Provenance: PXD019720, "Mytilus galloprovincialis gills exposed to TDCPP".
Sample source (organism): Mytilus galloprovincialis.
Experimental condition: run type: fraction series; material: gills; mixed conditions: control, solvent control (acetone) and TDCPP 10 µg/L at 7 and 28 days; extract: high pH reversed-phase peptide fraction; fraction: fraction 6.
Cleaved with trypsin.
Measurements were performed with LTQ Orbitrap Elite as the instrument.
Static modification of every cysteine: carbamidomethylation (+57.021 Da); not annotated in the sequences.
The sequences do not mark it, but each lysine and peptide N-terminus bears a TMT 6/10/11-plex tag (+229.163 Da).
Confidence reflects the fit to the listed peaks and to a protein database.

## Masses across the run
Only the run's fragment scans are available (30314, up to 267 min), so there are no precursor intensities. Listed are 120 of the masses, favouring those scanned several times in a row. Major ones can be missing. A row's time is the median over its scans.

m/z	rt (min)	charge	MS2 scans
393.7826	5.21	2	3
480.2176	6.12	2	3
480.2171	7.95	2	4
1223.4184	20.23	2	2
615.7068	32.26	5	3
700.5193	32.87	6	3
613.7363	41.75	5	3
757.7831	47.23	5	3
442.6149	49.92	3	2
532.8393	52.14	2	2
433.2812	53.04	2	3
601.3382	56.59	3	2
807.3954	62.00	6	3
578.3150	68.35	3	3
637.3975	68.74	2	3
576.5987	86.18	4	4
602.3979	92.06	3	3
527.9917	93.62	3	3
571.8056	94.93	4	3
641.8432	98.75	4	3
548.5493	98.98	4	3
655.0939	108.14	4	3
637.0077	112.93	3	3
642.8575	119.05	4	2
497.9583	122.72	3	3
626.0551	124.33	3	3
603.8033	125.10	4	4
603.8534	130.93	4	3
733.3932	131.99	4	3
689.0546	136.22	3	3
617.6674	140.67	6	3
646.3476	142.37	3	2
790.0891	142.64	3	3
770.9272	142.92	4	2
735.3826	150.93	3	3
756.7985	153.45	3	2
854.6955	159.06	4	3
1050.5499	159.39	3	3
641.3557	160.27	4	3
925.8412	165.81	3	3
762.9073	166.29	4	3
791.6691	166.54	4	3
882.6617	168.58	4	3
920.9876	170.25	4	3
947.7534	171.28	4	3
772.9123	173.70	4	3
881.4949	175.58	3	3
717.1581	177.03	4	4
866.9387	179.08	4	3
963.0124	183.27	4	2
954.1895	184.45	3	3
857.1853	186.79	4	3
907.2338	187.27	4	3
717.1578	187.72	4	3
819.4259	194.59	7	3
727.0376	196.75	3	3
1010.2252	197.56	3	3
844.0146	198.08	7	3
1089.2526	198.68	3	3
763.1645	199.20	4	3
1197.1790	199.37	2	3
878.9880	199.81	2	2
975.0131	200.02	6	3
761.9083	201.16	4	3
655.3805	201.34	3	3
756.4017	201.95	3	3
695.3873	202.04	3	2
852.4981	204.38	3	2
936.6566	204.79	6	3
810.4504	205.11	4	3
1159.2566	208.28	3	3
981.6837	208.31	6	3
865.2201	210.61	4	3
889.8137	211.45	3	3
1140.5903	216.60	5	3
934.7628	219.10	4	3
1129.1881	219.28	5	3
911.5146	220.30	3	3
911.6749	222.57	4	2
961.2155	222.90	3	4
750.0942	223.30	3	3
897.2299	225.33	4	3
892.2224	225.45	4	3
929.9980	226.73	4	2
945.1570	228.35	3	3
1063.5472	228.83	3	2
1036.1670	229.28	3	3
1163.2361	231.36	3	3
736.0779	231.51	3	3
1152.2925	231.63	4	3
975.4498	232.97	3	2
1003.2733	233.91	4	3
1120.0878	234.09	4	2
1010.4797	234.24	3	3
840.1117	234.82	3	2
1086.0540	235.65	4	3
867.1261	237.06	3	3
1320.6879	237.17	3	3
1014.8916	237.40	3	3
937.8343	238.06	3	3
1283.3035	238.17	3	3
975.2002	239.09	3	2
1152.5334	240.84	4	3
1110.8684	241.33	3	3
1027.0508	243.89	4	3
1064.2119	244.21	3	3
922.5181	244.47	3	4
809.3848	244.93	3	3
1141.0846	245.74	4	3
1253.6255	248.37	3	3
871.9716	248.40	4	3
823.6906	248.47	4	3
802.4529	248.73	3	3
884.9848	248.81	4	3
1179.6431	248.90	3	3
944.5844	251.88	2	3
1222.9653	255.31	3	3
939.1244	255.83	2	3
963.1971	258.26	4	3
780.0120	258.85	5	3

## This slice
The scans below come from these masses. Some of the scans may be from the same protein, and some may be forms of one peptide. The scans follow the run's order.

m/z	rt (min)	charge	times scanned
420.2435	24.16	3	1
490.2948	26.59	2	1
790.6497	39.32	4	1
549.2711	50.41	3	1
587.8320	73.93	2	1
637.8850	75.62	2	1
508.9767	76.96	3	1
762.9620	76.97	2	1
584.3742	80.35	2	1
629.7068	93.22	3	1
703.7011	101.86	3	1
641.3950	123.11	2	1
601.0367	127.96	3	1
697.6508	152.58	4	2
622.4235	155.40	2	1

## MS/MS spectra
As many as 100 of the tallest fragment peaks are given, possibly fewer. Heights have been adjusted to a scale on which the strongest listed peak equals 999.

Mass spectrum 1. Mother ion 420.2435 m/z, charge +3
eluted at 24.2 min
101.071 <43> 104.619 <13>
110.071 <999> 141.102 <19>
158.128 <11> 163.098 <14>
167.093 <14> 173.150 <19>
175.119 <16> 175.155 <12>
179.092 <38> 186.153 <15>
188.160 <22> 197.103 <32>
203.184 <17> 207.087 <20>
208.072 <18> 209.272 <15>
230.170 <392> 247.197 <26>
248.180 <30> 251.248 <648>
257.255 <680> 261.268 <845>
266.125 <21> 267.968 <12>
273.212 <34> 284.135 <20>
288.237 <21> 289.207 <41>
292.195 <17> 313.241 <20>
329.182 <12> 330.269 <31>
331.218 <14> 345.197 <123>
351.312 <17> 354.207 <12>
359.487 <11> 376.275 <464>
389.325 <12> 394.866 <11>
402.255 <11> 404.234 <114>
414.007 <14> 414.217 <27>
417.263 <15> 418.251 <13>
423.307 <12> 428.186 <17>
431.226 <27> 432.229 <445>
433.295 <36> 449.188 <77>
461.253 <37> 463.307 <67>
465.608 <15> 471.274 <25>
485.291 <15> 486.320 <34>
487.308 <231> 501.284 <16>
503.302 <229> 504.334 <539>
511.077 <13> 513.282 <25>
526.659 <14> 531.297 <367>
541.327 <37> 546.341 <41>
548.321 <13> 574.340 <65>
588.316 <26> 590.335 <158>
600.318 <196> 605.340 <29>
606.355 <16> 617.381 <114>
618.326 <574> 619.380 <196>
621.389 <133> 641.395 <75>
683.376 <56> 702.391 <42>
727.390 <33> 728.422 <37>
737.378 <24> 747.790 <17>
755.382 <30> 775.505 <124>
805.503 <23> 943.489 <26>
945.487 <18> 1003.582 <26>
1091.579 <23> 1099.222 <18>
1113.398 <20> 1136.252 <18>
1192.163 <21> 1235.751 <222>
Fragment annotation:
| m/z | ion |
|---|---|
| 110.071 | imm H |
| 618.326 | b4 |
| 504.334 | y2 |
| 376.275 | y1 |
| 432.229 | b2 |
| 230.170 | intact tag |
| 531.297 | b3 |
| 487.308 | y2-NH3 |
| 503.302 | a3 |
| 600.318 | b4-H2O |
| 590.335 | a4 |
| 345.197 | b1 |
| 404.234 | a2 |
| 641.395 | y3 |
| 101.071 | imm Q |
| 728.422 | y4 |
| 486.320 | y2-H2O |
| 727.390 | a5 |
| 755.382 | b5 |
| 414.217 | b2-H2O |
| 513.282 | b3-H2O |
| 737.378 | b5-H2O |
| 266.125 | internal HQ |
Best hit: DSVSHQK
Confidence in the match: confident
Other candidates: none in contention
Protein: Kinesin-like protein (MGAL_10B045046, A0A8B6GL53)

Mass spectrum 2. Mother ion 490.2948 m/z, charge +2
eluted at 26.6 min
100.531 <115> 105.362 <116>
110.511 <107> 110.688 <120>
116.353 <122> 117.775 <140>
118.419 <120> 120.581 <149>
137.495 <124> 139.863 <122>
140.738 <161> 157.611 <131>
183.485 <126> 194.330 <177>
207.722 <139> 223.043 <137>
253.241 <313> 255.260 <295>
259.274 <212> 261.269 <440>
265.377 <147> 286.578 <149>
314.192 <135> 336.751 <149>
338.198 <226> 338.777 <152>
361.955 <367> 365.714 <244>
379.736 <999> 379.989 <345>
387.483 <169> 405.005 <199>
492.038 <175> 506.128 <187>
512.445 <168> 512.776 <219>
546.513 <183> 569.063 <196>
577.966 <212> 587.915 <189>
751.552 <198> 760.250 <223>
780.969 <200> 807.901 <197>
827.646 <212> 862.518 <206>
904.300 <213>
Fragment annotation: none
Best hit: unidentified

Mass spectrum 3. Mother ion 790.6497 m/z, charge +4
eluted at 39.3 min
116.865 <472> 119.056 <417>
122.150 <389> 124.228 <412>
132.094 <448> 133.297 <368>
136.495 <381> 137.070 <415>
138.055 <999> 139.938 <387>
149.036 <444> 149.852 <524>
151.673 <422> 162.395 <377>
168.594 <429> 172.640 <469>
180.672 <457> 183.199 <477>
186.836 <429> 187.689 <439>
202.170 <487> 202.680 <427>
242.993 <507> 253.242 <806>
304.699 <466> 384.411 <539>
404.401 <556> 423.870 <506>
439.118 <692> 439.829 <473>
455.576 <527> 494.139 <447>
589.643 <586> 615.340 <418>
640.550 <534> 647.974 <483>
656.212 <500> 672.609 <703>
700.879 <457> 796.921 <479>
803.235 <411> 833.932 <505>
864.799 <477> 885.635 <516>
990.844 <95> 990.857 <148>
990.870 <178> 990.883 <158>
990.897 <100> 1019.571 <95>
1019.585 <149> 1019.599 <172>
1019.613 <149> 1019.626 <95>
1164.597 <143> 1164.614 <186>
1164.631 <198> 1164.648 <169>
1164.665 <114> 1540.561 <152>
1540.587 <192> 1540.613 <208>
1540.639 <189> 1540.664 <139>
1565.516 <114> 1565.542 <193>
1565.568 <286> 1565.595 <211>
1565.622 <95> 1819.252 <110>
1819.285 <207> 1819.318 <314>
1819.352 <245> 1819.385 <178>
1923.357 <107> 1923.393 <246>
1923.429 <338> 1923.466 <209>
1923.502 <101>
Fragment annotation: none
Best hit: no peptide assigned

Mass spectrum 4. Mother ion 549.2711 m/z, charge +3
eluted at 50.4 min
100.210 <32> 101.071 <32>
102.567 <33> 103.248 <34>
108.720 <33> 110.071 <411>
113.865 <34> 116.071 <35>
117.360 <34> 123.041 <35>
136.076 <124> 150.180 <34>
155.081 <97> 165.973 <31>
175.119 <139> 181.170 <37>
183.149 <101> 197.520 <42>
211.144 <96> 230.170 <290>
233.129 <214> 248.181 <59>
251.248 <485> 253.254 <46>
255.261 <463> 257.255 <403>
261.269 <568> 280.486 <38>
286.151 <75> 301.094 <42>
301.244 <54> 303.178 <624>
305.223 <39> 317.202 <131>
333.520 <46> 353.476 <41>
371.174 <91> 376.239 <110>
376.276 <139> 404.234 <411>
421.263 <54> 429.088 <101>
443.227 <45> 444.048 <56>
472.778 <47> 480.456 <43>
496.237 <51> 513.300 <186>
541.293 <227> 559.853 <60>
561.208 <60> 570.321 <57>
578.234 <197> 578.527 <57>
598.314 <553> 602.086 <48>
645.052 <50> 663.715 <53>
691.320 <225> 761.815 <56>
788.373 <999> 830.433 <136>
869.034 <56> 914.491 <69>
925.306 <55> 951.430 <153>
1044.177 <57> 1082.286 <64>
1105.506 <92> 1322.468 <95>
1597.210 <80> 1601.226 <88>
Fragment annotation:
| m/z | ion |
|---|---|
| 788.373 | y6 |
| 303.178 | y2 |
| 598.314 | b4 |
| 110.071 | imm H |
| 404.234 | b2 |
| 230.170 | intact tag |
| 541.293 | b3 |
| 691.320 | y5 |
| 578.234 | y4 |
| 513.300 | a3 |
| 951.430 | y7 |
| 175.119 | y1 |
| 317.202 | b1 |
| 136.076 | imm Y |
| 376.239 | a2 |
| 183.149 | internal PL-CO |
| 155.081 | internal GP |
| 211.144 | internal PL |
| 1105.506 | y9 |
| 371.174 | internal PLC |
| 286.151 | y2-NH3 |
| 561.208 | y4-NH3 |
| 570.321 | a4 |
| 101.071 | imm Q |
Best hit: SSHGPYPLCDQR
Confidence in the match: confident
Other candidates: none in contention
Protein: Lysophospholipase III (MGAL_10B048861, A0A8B6FFE2)

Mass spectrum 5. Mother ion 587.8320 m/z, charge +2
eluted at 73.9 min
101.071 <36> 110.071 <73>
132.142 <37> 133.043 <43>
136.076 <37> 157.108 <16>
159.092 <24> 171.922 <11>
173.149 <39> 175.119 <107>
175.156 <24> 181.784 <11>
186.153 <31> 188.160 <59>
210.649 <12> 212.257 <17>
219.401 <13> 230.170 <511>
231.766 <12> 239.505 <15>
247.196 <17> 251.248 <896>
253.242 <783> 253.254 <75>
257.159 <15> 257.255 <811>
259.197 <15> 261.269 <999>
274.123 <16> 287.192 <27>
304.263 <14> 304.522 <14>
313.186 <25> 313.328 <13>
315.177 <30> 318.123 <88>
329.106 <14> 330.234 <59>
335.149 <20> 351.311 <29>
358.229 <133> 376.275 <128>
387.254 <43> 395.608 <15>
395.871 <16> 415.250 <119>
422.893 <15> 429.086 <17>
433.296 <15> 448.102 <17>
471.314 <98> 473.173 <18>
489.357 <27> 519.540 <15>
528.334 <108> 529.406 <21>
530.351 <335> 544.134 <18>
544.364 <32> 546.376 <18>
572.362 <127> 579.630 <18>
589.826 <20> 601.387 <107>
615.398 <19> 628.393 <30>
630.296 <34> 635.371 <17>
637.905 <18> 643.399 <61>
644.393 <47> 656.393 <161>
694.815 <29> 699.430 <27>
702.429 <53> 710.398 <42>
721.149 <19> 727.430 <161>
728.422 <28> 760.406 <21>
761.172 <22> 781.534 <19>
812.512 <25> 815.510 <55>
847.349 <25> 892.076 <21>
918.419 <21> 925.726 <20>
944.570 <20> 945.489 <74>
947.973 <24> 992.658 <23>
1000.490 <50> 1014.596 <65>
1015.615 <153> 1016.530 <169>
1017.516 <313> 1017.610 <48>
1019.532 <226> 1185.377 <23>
Fragment annotation:
| m/z | ion |
|---|---|
| 230.170 | intact tag |
| 727.430 | b5 |
| 656.393 | b4 |
| 415.250 | b2 |
| 528.334 | b3 |
| 175.119 | y1 |
| 318.123 | y2-NH3 |
| 387.254 | a2 |
| 133.043 | imm C(cam) |
| 710.398 | b5-NH3 |
| 101.071 | imm Q |
| 630.296 | y5-NH3 |
| 628.393 | a4 |
| 699.430 | a5 |
| 287.192 | b1 |
| 760.406 | y6 |
| 335.149 | y2 |
| 157.108 | y1-H2O |
| 259.197 | a1 |
Best hit: GQLQALCR
Confidence in the match: fairly confident
Other candidates: none in contention
Protein: Mitochondrial proton/calcium exchanger protein (MGAL_10B055056, A0A8B6GYG8)

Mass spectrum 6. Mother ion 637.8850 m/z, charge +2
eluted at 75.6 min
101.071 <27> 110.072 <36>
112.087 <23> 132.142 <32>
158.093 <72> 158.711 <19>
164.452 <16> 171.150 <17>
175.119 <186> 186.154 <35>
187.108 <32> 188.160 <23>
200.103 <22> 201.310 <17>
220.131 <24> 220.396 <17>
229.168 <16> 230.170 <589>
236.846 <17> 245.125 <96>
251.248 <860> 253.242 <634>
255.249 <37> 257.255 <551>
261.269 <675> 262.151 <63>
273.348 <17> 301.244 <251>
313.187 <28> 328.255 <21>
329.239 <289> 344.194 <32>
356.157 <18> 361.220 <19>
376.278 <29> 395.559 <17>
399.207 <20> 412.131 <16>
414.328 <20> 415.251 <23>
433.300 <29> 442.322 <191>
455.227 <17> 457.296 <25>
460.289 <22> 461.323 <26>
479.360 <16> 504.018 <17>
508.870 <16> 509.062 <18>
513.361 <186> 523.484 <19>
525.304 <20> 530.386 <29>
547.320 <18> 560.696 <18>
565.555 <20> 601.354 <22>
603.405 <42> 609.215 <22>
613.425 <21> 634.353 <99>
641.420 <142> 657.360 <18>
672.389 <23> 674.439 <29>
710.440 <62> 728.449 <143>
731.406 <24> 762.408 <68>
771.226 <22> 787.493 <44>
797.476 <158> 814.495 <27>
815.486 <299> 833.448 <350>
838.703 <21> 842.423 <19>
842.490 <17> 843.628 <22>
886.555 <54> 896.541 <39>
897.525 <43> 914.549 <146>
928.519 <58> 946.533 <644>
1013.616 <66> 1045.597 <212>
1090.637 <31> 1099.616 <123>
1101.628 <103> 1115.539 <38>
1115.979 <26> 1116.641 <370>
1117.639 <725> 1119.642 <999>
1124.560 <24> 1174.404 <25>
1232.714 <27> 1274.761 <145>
Fragment annotation:
| m/z | ion |
|---|---|
| 946.533 | y9 |
| 230.170 | intact tag |
| 833.448 | y8 |
| 329.239 | b1 |
| 301.244 | a1 |
| 442.322 | b2 |
| 175.119 | y1 |
| 513.361 | b3 |
| 1274.761 | precursor |
| 728.449 | b5 |
| 641.420 | b4 |
| 634.353 | y6 |
| 158.093 | y1-NH3 |
| 762.408 | y7 |
| 710.440 | b5-H2O |
| 928.519 | y9-H2O |
| 313.187 | internal LAQ |
| 101.071 | imm Q |
| 112.087 | imm R-NH3 |
| 613.425 | a4 |
| 414.328 | a2 |
| 547.320 | y5 |
Best hit: VLAQSTGTLR
Confidence in the match: doubtful
Other candidates: VLQASTGTLR, doubtful
The peaks leave doubt about the order of one residue pair.

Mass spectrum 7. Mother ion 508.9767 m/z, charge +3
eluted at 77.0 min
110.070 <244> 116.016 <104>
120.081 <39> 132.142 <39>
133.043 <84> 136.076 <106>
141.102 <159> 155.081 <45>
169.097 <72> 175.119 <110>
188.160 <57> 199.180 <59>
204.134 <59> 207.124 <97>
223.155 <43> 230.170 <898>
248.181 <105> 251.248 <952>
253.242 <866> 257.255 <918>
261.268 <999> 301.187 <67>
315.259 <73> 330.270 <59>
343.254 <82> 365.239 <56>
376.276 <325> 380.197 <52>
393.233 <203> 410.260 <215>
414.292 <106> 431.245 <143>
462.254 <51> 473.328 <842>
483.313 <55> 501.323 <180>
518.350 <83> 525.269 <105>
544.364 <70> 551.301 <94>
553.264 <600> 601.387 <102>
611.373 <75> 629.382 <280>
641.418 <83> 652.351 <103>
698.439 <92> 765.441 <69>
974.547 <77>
Fragment annotation:
| m/z | ion |
|---|---|
| 230.170 | intact tag |
| 473.328 | y2 |
| 376.276 | y1 |
| 629.382 | b4 |
| 501.323 | b3 |
| 414.292 | b2 |
| 601.387 | a4 |
| 698.439 | y5 |
| 641.418 | y4 |
| 343.254 | b1 |
| 611.373 | b4-H2O |
| 315.259 | a1 |
| 544.364 | y3 |
| 483.313 | b3-H2O |
Best hit: IASQPTGPAPK
Confidence in the match: confident
Other candidates: none in contention
Protein: Programmed cell death 6-interacting protein (MGAL_10B068196, A0A8B6D9E3)

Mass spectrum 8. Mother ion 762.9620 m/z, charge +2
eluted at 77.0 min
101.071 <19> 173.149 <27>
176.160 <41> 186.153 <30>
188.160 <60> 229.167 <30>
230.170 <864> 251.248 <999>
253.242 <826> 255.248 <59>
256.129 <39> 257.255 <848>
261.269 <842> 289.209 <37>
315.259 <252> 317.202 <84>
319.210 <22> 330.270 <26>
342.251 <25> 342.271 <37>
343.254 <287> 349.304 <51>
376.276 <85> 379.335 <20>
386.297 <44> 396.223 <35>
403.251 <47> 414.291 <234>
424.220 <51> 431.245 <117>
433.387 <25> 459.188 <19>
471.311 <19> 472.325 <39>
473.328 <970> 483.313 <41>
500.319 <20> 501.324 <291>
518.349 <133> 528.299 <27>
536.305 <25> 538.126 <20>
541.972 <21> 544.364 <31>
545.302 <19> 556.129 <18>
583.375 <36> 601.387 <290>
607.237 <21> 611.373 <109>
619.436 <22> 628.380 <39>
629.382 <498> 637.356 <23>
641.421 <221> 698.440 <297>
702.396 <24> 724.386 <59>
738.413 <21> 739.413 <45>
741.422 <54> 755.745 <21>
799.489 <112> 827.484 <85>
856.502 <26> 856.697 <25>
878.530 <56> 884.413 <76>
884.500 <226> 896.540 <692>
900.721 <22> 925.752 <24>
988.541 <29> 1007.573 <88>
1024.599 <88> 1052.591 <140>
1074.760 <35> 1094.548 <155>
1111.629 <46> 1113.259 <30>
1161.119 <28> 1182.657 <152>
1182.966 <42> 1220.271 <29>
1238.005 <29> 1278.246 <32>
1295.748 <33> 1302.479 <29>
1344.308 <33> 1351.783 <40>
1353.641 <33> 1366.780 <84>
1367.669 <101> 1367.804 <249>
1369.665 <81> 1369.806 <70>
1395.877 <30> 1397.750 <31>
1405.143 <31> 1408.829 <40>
Same neutral mass as scan 7, at another charge and at about the same time. Recurring here: that scan's b2, b3, b4, y1, y2, y3, y4 and y5.
Fragment annotation:
| m/z | ion |
|---|---|
| 473.328 | y2 |
| 230.170 | intact tag |
| 896.540 | y7 |
| 629.382 | b4 |
| 698.440 | y5 |
| 501.324 | b3 |
| 601.387 | a4 |
| 343.254 | b1 |
| 315.259 | a1 |
| 414.291 | b2 |
| 884.500 | b7 |
| 641.421 | y4 |
| 1182.657 | y10 |
| 1052.591 | b9 |
| 799.489 | y6 |
| 611.373 | b4-H2O |
| 1024.599 | y8 |
| 1007.573 | y8-NH3 |
| 827.484 | b6 |
| 376.276 | y1 |
| 878.530 | y7-H2O |
| 424.220 | internal PTGPA |
| 1111.629 | y9 |
| 386.297 | a2 |
| 483.313 | b3-H2O |
| 256.129 | internal PTG |
| 544.364 | y3 |
| 101.071 | imm Q |
Best hit: IASQPTGPAPK
Confidence in the match: confident
Other candidates: none in contention
Protein: Programmed cell death 6-interacting protein (MGAL_10B068196, A0A8B6D9E3)

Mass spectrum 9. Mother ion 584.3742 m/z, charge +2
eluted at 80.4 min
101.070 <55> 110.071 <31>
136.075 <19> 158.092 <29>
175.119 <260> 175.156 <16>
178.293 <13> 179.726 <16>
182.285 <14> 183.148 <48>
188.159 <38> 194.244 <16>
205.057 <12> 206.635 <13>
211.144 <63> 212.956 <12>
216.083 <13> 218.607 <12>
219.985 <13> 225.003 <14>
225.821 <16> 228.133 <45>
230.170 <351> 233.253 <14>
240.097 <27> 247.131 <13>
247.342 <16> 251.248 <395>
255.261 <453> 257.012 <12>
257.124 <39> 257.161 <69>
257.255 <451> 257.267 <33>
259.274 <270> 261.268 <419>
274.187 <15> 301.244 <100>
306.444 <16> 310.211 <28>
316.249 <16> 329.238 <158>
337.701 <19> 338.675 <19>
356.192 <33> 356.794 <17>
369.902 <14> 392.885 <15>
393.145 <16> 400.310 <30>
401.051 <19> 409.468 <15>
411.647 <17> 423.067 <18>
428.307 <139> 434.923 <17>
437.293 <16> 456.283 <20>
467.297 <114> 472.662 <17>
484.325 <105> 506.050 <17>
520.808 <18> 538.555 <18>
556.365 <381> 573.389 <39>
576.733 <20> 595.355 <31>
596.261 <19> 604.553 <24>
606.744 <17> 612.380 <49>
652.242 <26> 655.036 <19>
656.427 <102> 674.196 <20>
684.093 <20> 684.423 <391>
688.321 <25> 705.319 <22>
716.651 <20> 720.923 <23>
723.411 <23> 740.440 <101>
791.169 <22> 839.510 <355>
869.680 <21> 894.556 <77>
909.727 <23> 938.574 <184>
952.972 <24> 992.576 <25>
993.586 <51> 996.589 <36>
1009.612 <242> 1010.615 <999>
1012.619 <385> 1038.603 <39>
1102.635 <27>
Fragment annotation:
| m/z | ion |
|---|---|
| 684.423 | b4 |
| 556.365 | b3 |
| 839.510 | y7 |
| 230.170 | intact tag |
| 175.119 | y1 |
| 329.238 | b1 |
| 428.307 | b2 |
| 467.297 | y4-NH3 |
| 484.325 | y4 |
| 656.427 | a4 |
| 740.440 | y6 |
| 301.244 | a1 |
| 894.556 | b6 |
| 257.161 | y2-NH3 |
| 101.070 | imm Q |
| 612.380 | y5 |
| 356.192 | internal VQQ |
| 595.355 | y5-NH3 |
| 400.310 | a2 |
| 158.092 | y1-NH3 |
| 310.211 | internal PLV |
| 723.411 | y6-NH3 |
| 274.187 | y2 |
Best hit: VVQQPLVR
Confidence in the match: confident
Other candidates: none in contention
Protein: Uncharacterized protein (MGAL_10B019303, A0A8B6C9C6)

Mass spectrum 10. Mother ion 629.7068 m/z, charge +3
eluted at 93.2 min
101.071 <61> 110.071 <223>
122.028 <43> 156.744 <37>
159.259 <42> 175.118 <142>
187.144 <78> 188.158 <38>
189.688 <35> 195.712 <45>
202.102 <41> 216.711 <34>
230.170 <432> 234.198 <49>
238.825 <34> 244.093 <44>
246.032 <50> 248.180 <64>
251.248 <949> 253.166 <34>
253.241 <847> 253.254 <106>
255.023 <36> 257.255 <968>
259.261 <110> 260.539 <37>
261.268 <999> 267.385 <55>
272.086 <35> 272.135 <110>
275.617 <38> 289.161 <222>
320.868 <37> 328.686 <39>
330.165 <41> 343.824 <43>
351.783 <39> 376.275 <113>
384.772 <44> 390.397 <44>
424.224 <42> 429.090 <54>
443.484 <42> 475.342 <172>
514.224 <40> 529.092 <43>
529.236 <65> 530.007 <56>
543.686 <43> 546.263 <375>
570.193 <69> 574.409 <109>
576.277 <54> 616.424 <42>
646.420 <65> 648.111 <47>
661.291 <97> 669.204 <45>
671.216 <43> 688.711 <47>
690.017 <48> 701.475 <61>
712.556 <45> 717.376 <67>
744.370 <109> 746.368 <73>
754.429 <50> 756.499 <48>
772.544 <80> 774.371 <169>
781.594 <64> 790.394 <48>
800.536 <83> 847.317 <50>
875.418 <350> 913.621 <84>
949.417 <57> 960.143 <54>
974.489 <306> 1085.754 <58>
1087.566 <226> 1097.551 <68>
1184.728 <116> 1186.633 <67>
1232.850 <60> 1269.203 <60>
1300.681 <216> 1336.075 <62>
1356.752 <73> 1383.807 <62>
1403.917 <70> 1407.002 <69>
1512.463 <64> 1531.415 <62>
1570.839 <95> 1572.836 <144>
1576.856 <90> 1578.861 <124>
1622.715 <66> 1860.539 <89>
Fragment annotation:
| m/z | ion |
|---|---|
| 230.170 | intact tag |
| 546.263 | y4 |
| 875.418 | y7 |
| 974.489 | y8 |
| 1087.566 | y9 |
| 289.161 | y2 |
| 1300.681 | y11 |
| 774.371 | y6 |
| 175.118 | y1 |
| 272.135 | y2-NH3 |
| 661.291 | y5 |
| 913.621 | b4 |
| 800.536 | b3 |
| 772.544 | a3 |
| 1186.633 | y10 |
| 529.236 | y4-NH3 |
| 701.475 | b2 |
| 101.071 | imm Q |
| 330.165 | internal TID |
Best hit: KNVIVTIDQENR
Confidence in the match: confident
Other candidates: none in contention
Protein: V-type H+-transporting ATPase subunit E (MGAL_10B062376, A0A8B6C2G0)

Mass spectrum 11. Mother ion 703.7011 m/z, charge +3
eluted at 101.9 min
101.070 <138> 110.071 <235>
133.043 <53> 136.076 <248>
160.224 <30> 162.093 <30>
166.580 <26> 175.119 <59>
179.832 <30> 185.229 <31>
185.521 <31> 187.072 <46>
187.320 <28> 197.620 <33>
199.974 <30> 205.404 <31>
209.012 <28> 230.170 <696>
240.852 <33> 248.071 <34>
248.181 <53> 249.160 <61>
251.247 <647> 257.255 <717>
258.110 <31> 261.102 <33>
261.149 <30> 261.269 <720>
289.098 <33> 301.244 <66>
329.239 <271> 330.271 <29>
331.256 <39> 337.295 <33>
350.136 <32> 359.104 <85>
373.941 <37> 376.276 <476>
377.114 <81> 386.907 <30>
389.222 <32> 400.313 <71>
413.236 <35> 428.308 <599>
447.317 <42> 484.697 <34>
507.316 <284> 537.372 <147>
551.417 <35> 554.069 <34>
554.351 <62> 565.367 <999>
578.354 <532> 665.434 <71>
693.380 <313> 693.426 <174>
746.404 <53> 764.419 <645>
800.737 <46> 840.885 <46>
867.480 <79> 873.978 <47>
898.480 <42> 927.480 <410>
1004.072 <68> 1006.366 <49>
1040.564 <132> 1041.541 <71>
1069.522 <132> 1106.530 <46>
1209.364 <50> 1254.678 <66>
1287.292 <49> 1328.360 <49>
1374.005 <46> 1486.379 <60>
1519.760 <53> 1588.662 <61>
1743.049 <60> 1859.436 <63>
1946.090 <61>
Fragment annotation:
| m/z | ion |
|---|---|
| 565.367 | b3 |
| 230.170 | intact tag |
| 764.419 | y5 |
| 428.308 | b2 |
| 578.354 | y3 |
| 376.276 | y1 |
| 927.480 | y6 |
| 693.380 | y4 |
| 507.316 | y2 |
| 329.239 | b1 |
| 136.076 | imm Y |
| 110.071 | imm H |
| 693.426 | b4 |
| 537.372 | a3 |
| 101.070 | imm Q |
| 1069.522 | b7 |
| 1040.564 | y7 |
| 359.104 | internal CSE-H2O |
| 377.114 | internal CSE |
| 1041.541 | a7 |
| 400.313 | a2 |
| 665.434 | a4 |
| 301.244 | a1 |
| 746.404 | y5-H2O |
| 133.043 | imm C(cam) |
| 187.072 | internal AD |
| 248.071 | internal CS |
| 289.098 | internal QC |
| 261.102 | internal QC-CO |
| 350.136 | internal YAD |
| 258.110 | internal ADA |
Best hit: VVHQCSELYADAMK
Confidence in the match: confident
Other candidates: none in contention
Protein: Programmed cell death 6-interacting protein (MGAL_10B068196, A0A8B6D9E3)

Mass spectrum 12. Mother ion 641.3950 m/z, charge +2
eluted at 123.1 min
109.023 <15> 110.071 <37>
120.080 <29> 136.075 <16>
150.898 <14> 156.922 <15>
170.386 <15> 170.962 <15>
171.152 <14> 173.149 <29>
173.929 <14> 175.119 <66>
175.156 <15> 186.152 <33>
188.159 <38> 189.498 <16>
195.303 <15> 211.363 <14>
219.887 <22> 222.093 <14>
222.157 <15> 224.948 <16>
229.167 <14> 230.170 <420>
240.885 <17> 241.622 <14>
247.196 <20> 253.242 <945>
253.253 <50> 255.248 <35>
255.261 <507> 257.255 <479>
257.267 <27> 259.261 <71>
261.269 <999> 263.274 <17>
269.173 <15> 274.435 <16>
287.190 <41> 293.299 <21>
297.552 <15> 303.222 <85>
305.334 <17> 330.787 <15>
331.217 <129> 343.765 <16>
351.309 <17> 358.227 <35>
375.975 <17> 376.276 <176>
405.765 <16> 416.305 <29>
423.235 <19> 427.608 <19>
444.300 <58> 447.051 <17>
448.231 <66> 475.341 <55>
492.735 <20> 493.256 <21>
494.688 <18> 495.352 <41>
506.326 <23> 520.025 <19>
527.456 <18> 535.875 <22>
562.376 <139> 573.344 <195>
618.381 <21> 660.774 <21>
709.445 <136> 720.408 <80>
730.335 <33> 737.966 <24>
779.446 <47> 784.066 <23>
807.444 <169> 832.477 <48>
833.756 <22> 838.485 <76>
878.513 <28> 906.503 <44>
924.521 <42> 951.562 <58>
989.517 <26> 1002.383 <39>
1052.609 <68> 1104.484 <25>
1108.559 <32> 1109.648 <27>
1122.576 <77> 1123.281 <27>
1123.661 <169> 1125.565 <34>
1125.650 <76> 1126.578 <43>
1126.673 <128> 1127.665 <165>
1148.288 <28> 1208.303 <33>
Fragment annotation: none
Best hit: no reliable match

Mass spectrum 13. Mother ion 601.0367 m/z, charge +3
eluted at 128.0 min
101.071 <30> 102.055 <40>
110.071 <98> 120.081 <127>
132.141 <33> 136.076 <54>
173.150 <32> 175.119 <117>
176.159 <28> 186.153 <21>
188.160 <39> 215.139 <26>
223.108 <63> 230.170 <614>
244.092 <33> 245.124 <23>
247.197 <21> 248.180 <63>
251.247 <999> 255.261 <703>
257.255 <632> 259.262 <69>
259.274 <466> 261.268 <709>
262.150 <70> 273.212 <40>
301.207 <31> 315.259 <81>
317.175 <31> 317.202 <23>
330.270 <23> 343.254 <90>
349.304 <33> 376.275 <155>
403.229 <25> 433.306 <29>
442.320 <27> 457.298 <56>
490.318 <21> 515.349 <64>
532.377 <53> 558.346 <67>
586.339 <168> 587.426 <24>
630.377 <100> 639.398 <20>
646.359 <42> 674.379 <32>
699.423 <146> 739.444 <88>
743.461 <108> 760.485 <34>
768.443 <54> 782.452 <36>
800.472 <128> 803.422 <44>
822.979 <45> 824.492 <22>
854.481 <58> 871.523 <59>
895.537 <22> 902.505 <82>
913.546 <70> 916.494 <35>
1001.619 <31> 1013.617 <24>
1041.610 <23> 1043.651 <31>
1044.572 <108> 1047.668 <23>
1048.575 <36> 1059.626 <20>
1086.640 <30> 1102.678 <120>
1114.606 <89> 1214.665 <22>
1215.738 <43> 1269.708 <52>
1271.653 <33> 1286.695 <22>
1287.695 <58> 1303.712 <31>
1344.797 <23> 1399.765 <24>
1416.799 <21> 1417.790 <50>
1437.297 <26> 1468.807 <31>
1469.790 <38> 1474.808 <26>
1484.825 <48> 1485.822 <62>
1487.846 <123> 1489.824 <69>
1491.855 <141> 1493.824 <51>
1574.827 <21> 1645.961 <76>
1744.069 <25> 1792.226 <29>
Fragment annotation:
| m/z | ion |
|---|---|
| 230.170 | intact tag |
| 586.339 | b3 |
| 376.275 | y1 |
| 699.423 | b4 |
| 800.472 | b5 |
| 1102.678 | y7 |
| 743.461 | y4-NH3 |
| 630.377 | y3-NH3 |
| 343.254 | b1 |
| 315.259 | a1 |
| 913.546 | b6 |
| 558.346 | a3 |
| 515.349 | y2-NH3 |
| 871.523 | y5-NH3 |
| 457.298 | b2 |
| 532.377 | y2 |
| 1269.708 | b9 |
| 102.055 | imm E |
| 782.452 | b5-H2O |
| 760.485 | y4 |
| 1001.619 | y6 |
| 101.071 | imm Q |
| 1013.617 | a7 |
| 1344.797 | y9 |
| 1041.610 | b7 |
| 895.537 | b6-H2O |
Best hit: LNELTLQIDRK
Confidence in the match: confident
Other candidates: none in contention
Protein: Kinesin-like protein (MGAL_10B045046, A0A8B6GL53)

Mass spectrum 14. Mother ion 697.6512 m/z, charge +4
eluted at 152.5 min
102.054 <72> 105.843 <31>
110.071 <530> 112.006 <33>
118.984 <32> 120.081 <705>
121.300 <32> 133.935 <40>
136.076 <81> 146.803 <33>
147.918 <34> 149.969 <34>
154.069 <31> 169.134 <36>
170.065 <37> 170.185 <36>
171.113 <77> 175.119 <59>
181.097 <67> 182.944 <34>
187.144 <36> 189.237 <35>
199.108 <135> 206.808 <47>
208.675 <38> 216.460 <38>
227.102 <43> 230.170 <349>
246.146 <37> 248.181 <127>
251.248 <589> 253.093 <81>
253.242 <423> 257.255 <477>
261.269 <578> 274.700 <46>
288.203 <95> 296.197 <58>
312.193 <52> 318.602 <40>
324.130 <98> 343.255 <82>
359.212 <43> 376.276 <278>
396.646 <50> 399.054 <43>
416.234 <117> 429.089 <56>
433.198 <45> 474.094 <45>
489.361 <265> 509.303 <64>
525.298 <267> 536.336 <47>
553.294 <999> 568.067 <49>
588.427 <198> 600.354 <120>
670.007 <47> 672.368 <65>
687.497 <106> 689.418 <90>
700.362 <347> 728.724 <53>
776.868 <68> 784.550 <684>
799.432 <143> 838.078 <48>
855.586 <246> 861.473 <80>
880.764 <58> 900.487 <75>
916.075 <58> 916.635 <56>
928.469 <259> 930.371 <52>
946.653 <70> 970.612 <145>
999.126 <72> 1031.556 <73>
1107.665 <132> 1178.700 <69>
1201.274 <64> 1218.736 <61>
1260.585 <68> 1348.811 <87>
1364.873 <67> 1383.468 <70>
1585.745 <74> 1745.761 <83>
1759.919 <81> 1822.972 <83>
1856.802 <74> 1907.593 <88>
Fragment annotation:
| m/z | ion |
|---|---|
| 553.294 | b3 |
| 120.081 | imm F |
| 784.550 | y5 |
| 110.071 | imm H |
| 230.170 | intact tag |
| 700.362 | b4 |
| 376.276 | y1 |
| 525.298 | a3 |
| 489.361 | y2 |
| 928.469 | b6 |
| 855.586 | y6 |
| 588.427 | y3 |
| 970.612 | y7 |
| 799.432 | b5 |
| 199.108 | internal PT |
| 1107.665 | y8 |
| 416.234 | b2 |
| 687.497 | y4 |
| 324.130 | internal AHD |
| 1348.811 | y11 |
| 253.093 | internal HD |
| 171.113 | internal GL |
| 900.487 | b15-H2O(2+) |
| 102.054 | imm E |
| 1178.700 | y9 |
| 181.097 | internal PT-H2O |
| 672.368 | a4 |
| 296.197 | internal PVV |
| 312.193 | internal PTI |
| 227.102 | internal EP |
| 359.212 | b1 |
Best hit: EGHFVEPTIVTGLAHDAPVVLK
Confidence in the match: confident
Other candidates: none in contention
Protein: aldehyde dehydrogenase (NAD(+)) (MGAL_10B008825, A0A8B6G8I1)

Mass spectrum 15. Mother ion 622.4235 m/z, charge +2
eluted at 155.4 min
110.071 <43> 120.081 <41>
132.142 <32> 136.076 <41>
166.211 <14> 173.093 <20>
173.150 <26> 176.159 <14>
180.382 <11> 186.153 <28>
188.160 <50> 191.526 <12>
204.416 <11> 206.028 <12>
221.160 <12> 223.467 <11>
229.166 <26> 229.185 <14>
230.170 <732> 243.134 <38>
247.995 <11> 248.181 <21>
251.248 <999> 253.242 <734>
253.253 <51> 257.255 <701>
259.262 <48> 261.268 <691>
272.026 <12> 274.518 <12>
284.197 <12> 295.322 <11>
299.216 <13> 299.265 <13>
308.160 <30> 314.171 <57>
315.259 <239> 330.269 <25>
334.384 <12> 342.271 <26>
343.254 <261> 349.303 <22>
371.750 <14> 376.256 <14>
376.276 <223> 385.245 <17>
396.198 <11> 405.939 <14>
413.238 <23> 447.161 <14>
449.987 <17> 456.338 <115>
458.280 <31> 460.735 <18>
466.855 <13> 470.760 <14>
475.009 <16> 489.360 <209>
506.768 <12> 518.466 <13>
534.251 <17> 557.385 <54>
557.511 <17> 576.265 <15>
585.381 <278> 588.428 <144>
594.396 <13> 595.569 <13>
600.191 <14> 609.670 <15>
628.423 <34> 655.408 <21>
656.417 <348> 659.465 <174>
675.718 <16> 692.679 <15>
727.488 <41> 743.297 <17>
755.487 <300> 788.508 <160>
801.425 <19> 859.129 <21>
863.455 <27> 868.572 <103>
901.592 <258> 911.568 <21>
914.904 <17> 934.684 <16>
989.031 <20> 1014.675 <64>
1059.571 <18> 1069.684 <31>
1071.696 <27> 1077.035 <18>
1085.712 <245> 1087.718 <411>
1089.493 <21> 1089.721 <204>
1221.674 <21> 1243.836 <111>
Fragment annotation:
| m/z | ion |
|---|---|
| 230.170 | intact tag |
| 656.417 | b4 |
| 755.487 | b5 |
| 585.381 | b3 |
| 343.254 | b1 |
| 901.592 | y6 |
| 315.259 | a1 |
| 376.276 | y1 |
| 489.360 | y2 |
| 659.465 | y4 |
| 788.508 | y5 |
| 588.428 | y3 |
| 456.338 | b2 |
| 1243.836 | precursor |
| 868.572 | b6 |
| 314.171 | internal LEA |
| 557.385 | a3 |
| 727.488 | a5 |
| 628.423 | a4 |
| 413.238 | internal LEAV |
| 284.197 | internal AVL |
Best hit: ILEAVLK
Confidence in the match: fairly confident
Other candidates: none in contention
Protein: aldehyde dehydrogenase (NAD(+)) (MGAL_10B008825, A0A8B6G8I1)

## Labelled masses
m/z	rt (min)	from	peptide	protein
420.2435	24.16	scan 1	DSVSHQK	Kinesin-like protein (A0A8B6GL53)
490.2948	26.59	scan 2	not assigned	-
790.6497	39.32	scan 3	not assigned	-
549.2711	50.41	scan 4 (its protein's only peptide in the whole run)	SSHGPYPLCDQR	Lysophospholipase III (A0A8B6FFE2) (rests on one peptide)
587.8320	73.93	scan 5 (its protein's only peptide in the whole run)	GQLQALCR	Mitochondrial proton/calcium exchanger protein (A0A8B6GYG8) (rests on one peptide)
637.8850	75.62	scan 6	VLAQSTGTLR (only a guess)	-
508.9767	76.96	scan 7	IASQPTGPAPK	Programmed cell death 6-interacting protein (A0A8B6D9E3)
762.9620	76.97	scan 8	IASQPTGPAPK	Programmed cell death 6-interacting protein (A0A8B6D9E3)
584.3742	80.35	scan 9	VVQQPLVR	Uncharacterized protein (A0A8B6C9C6)
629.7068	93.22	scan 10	KNVIVTIDQENR	V-type H+-transporting ATPase subunit E (A0A8B6C2G0)
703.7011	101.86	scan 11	VVHQCSELYADAMK	Programmed cell death 6-interacting protein (A0A8B6D9E3)
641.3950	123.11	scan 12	not assigned	-
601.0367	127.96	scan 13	LNELTLQIDRK	Kinesin-like protein (A0A8B6GL53)
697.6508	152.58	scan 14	EGHFVEPTIVTGLAHDAPVVLK	aldehyde dehydrogenase (NAD(+)) (A0A8B6G8I1)
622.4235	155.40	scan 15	ILEAVLK	aldehyde dehydrogenase (NAD(+)) (A0A8B6G8I1)

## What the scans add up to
- Scans 1 and 13: 2 peptides of Kinesin-like protein (MGAL_10B045046, A0A8B6GL53). These scans cover residues 551-557 and 772-782 of its 963 residues.
- Scans 7, 8 and 11: 2 peptides of Programmed cell death 6-interacting protein (MGAL_10B068196, A0A8B6D9E3). These scans cover residues 214-227 and 716-726 of its 883 residues.
- Scans 14 and 15: 2 peptides of aldehyde dehydrogenase (NAD(+)) (MGAL_10B008825, A0A8B6G8I1). These scans cover residues 35-41 and 207-228 of its 274 residues.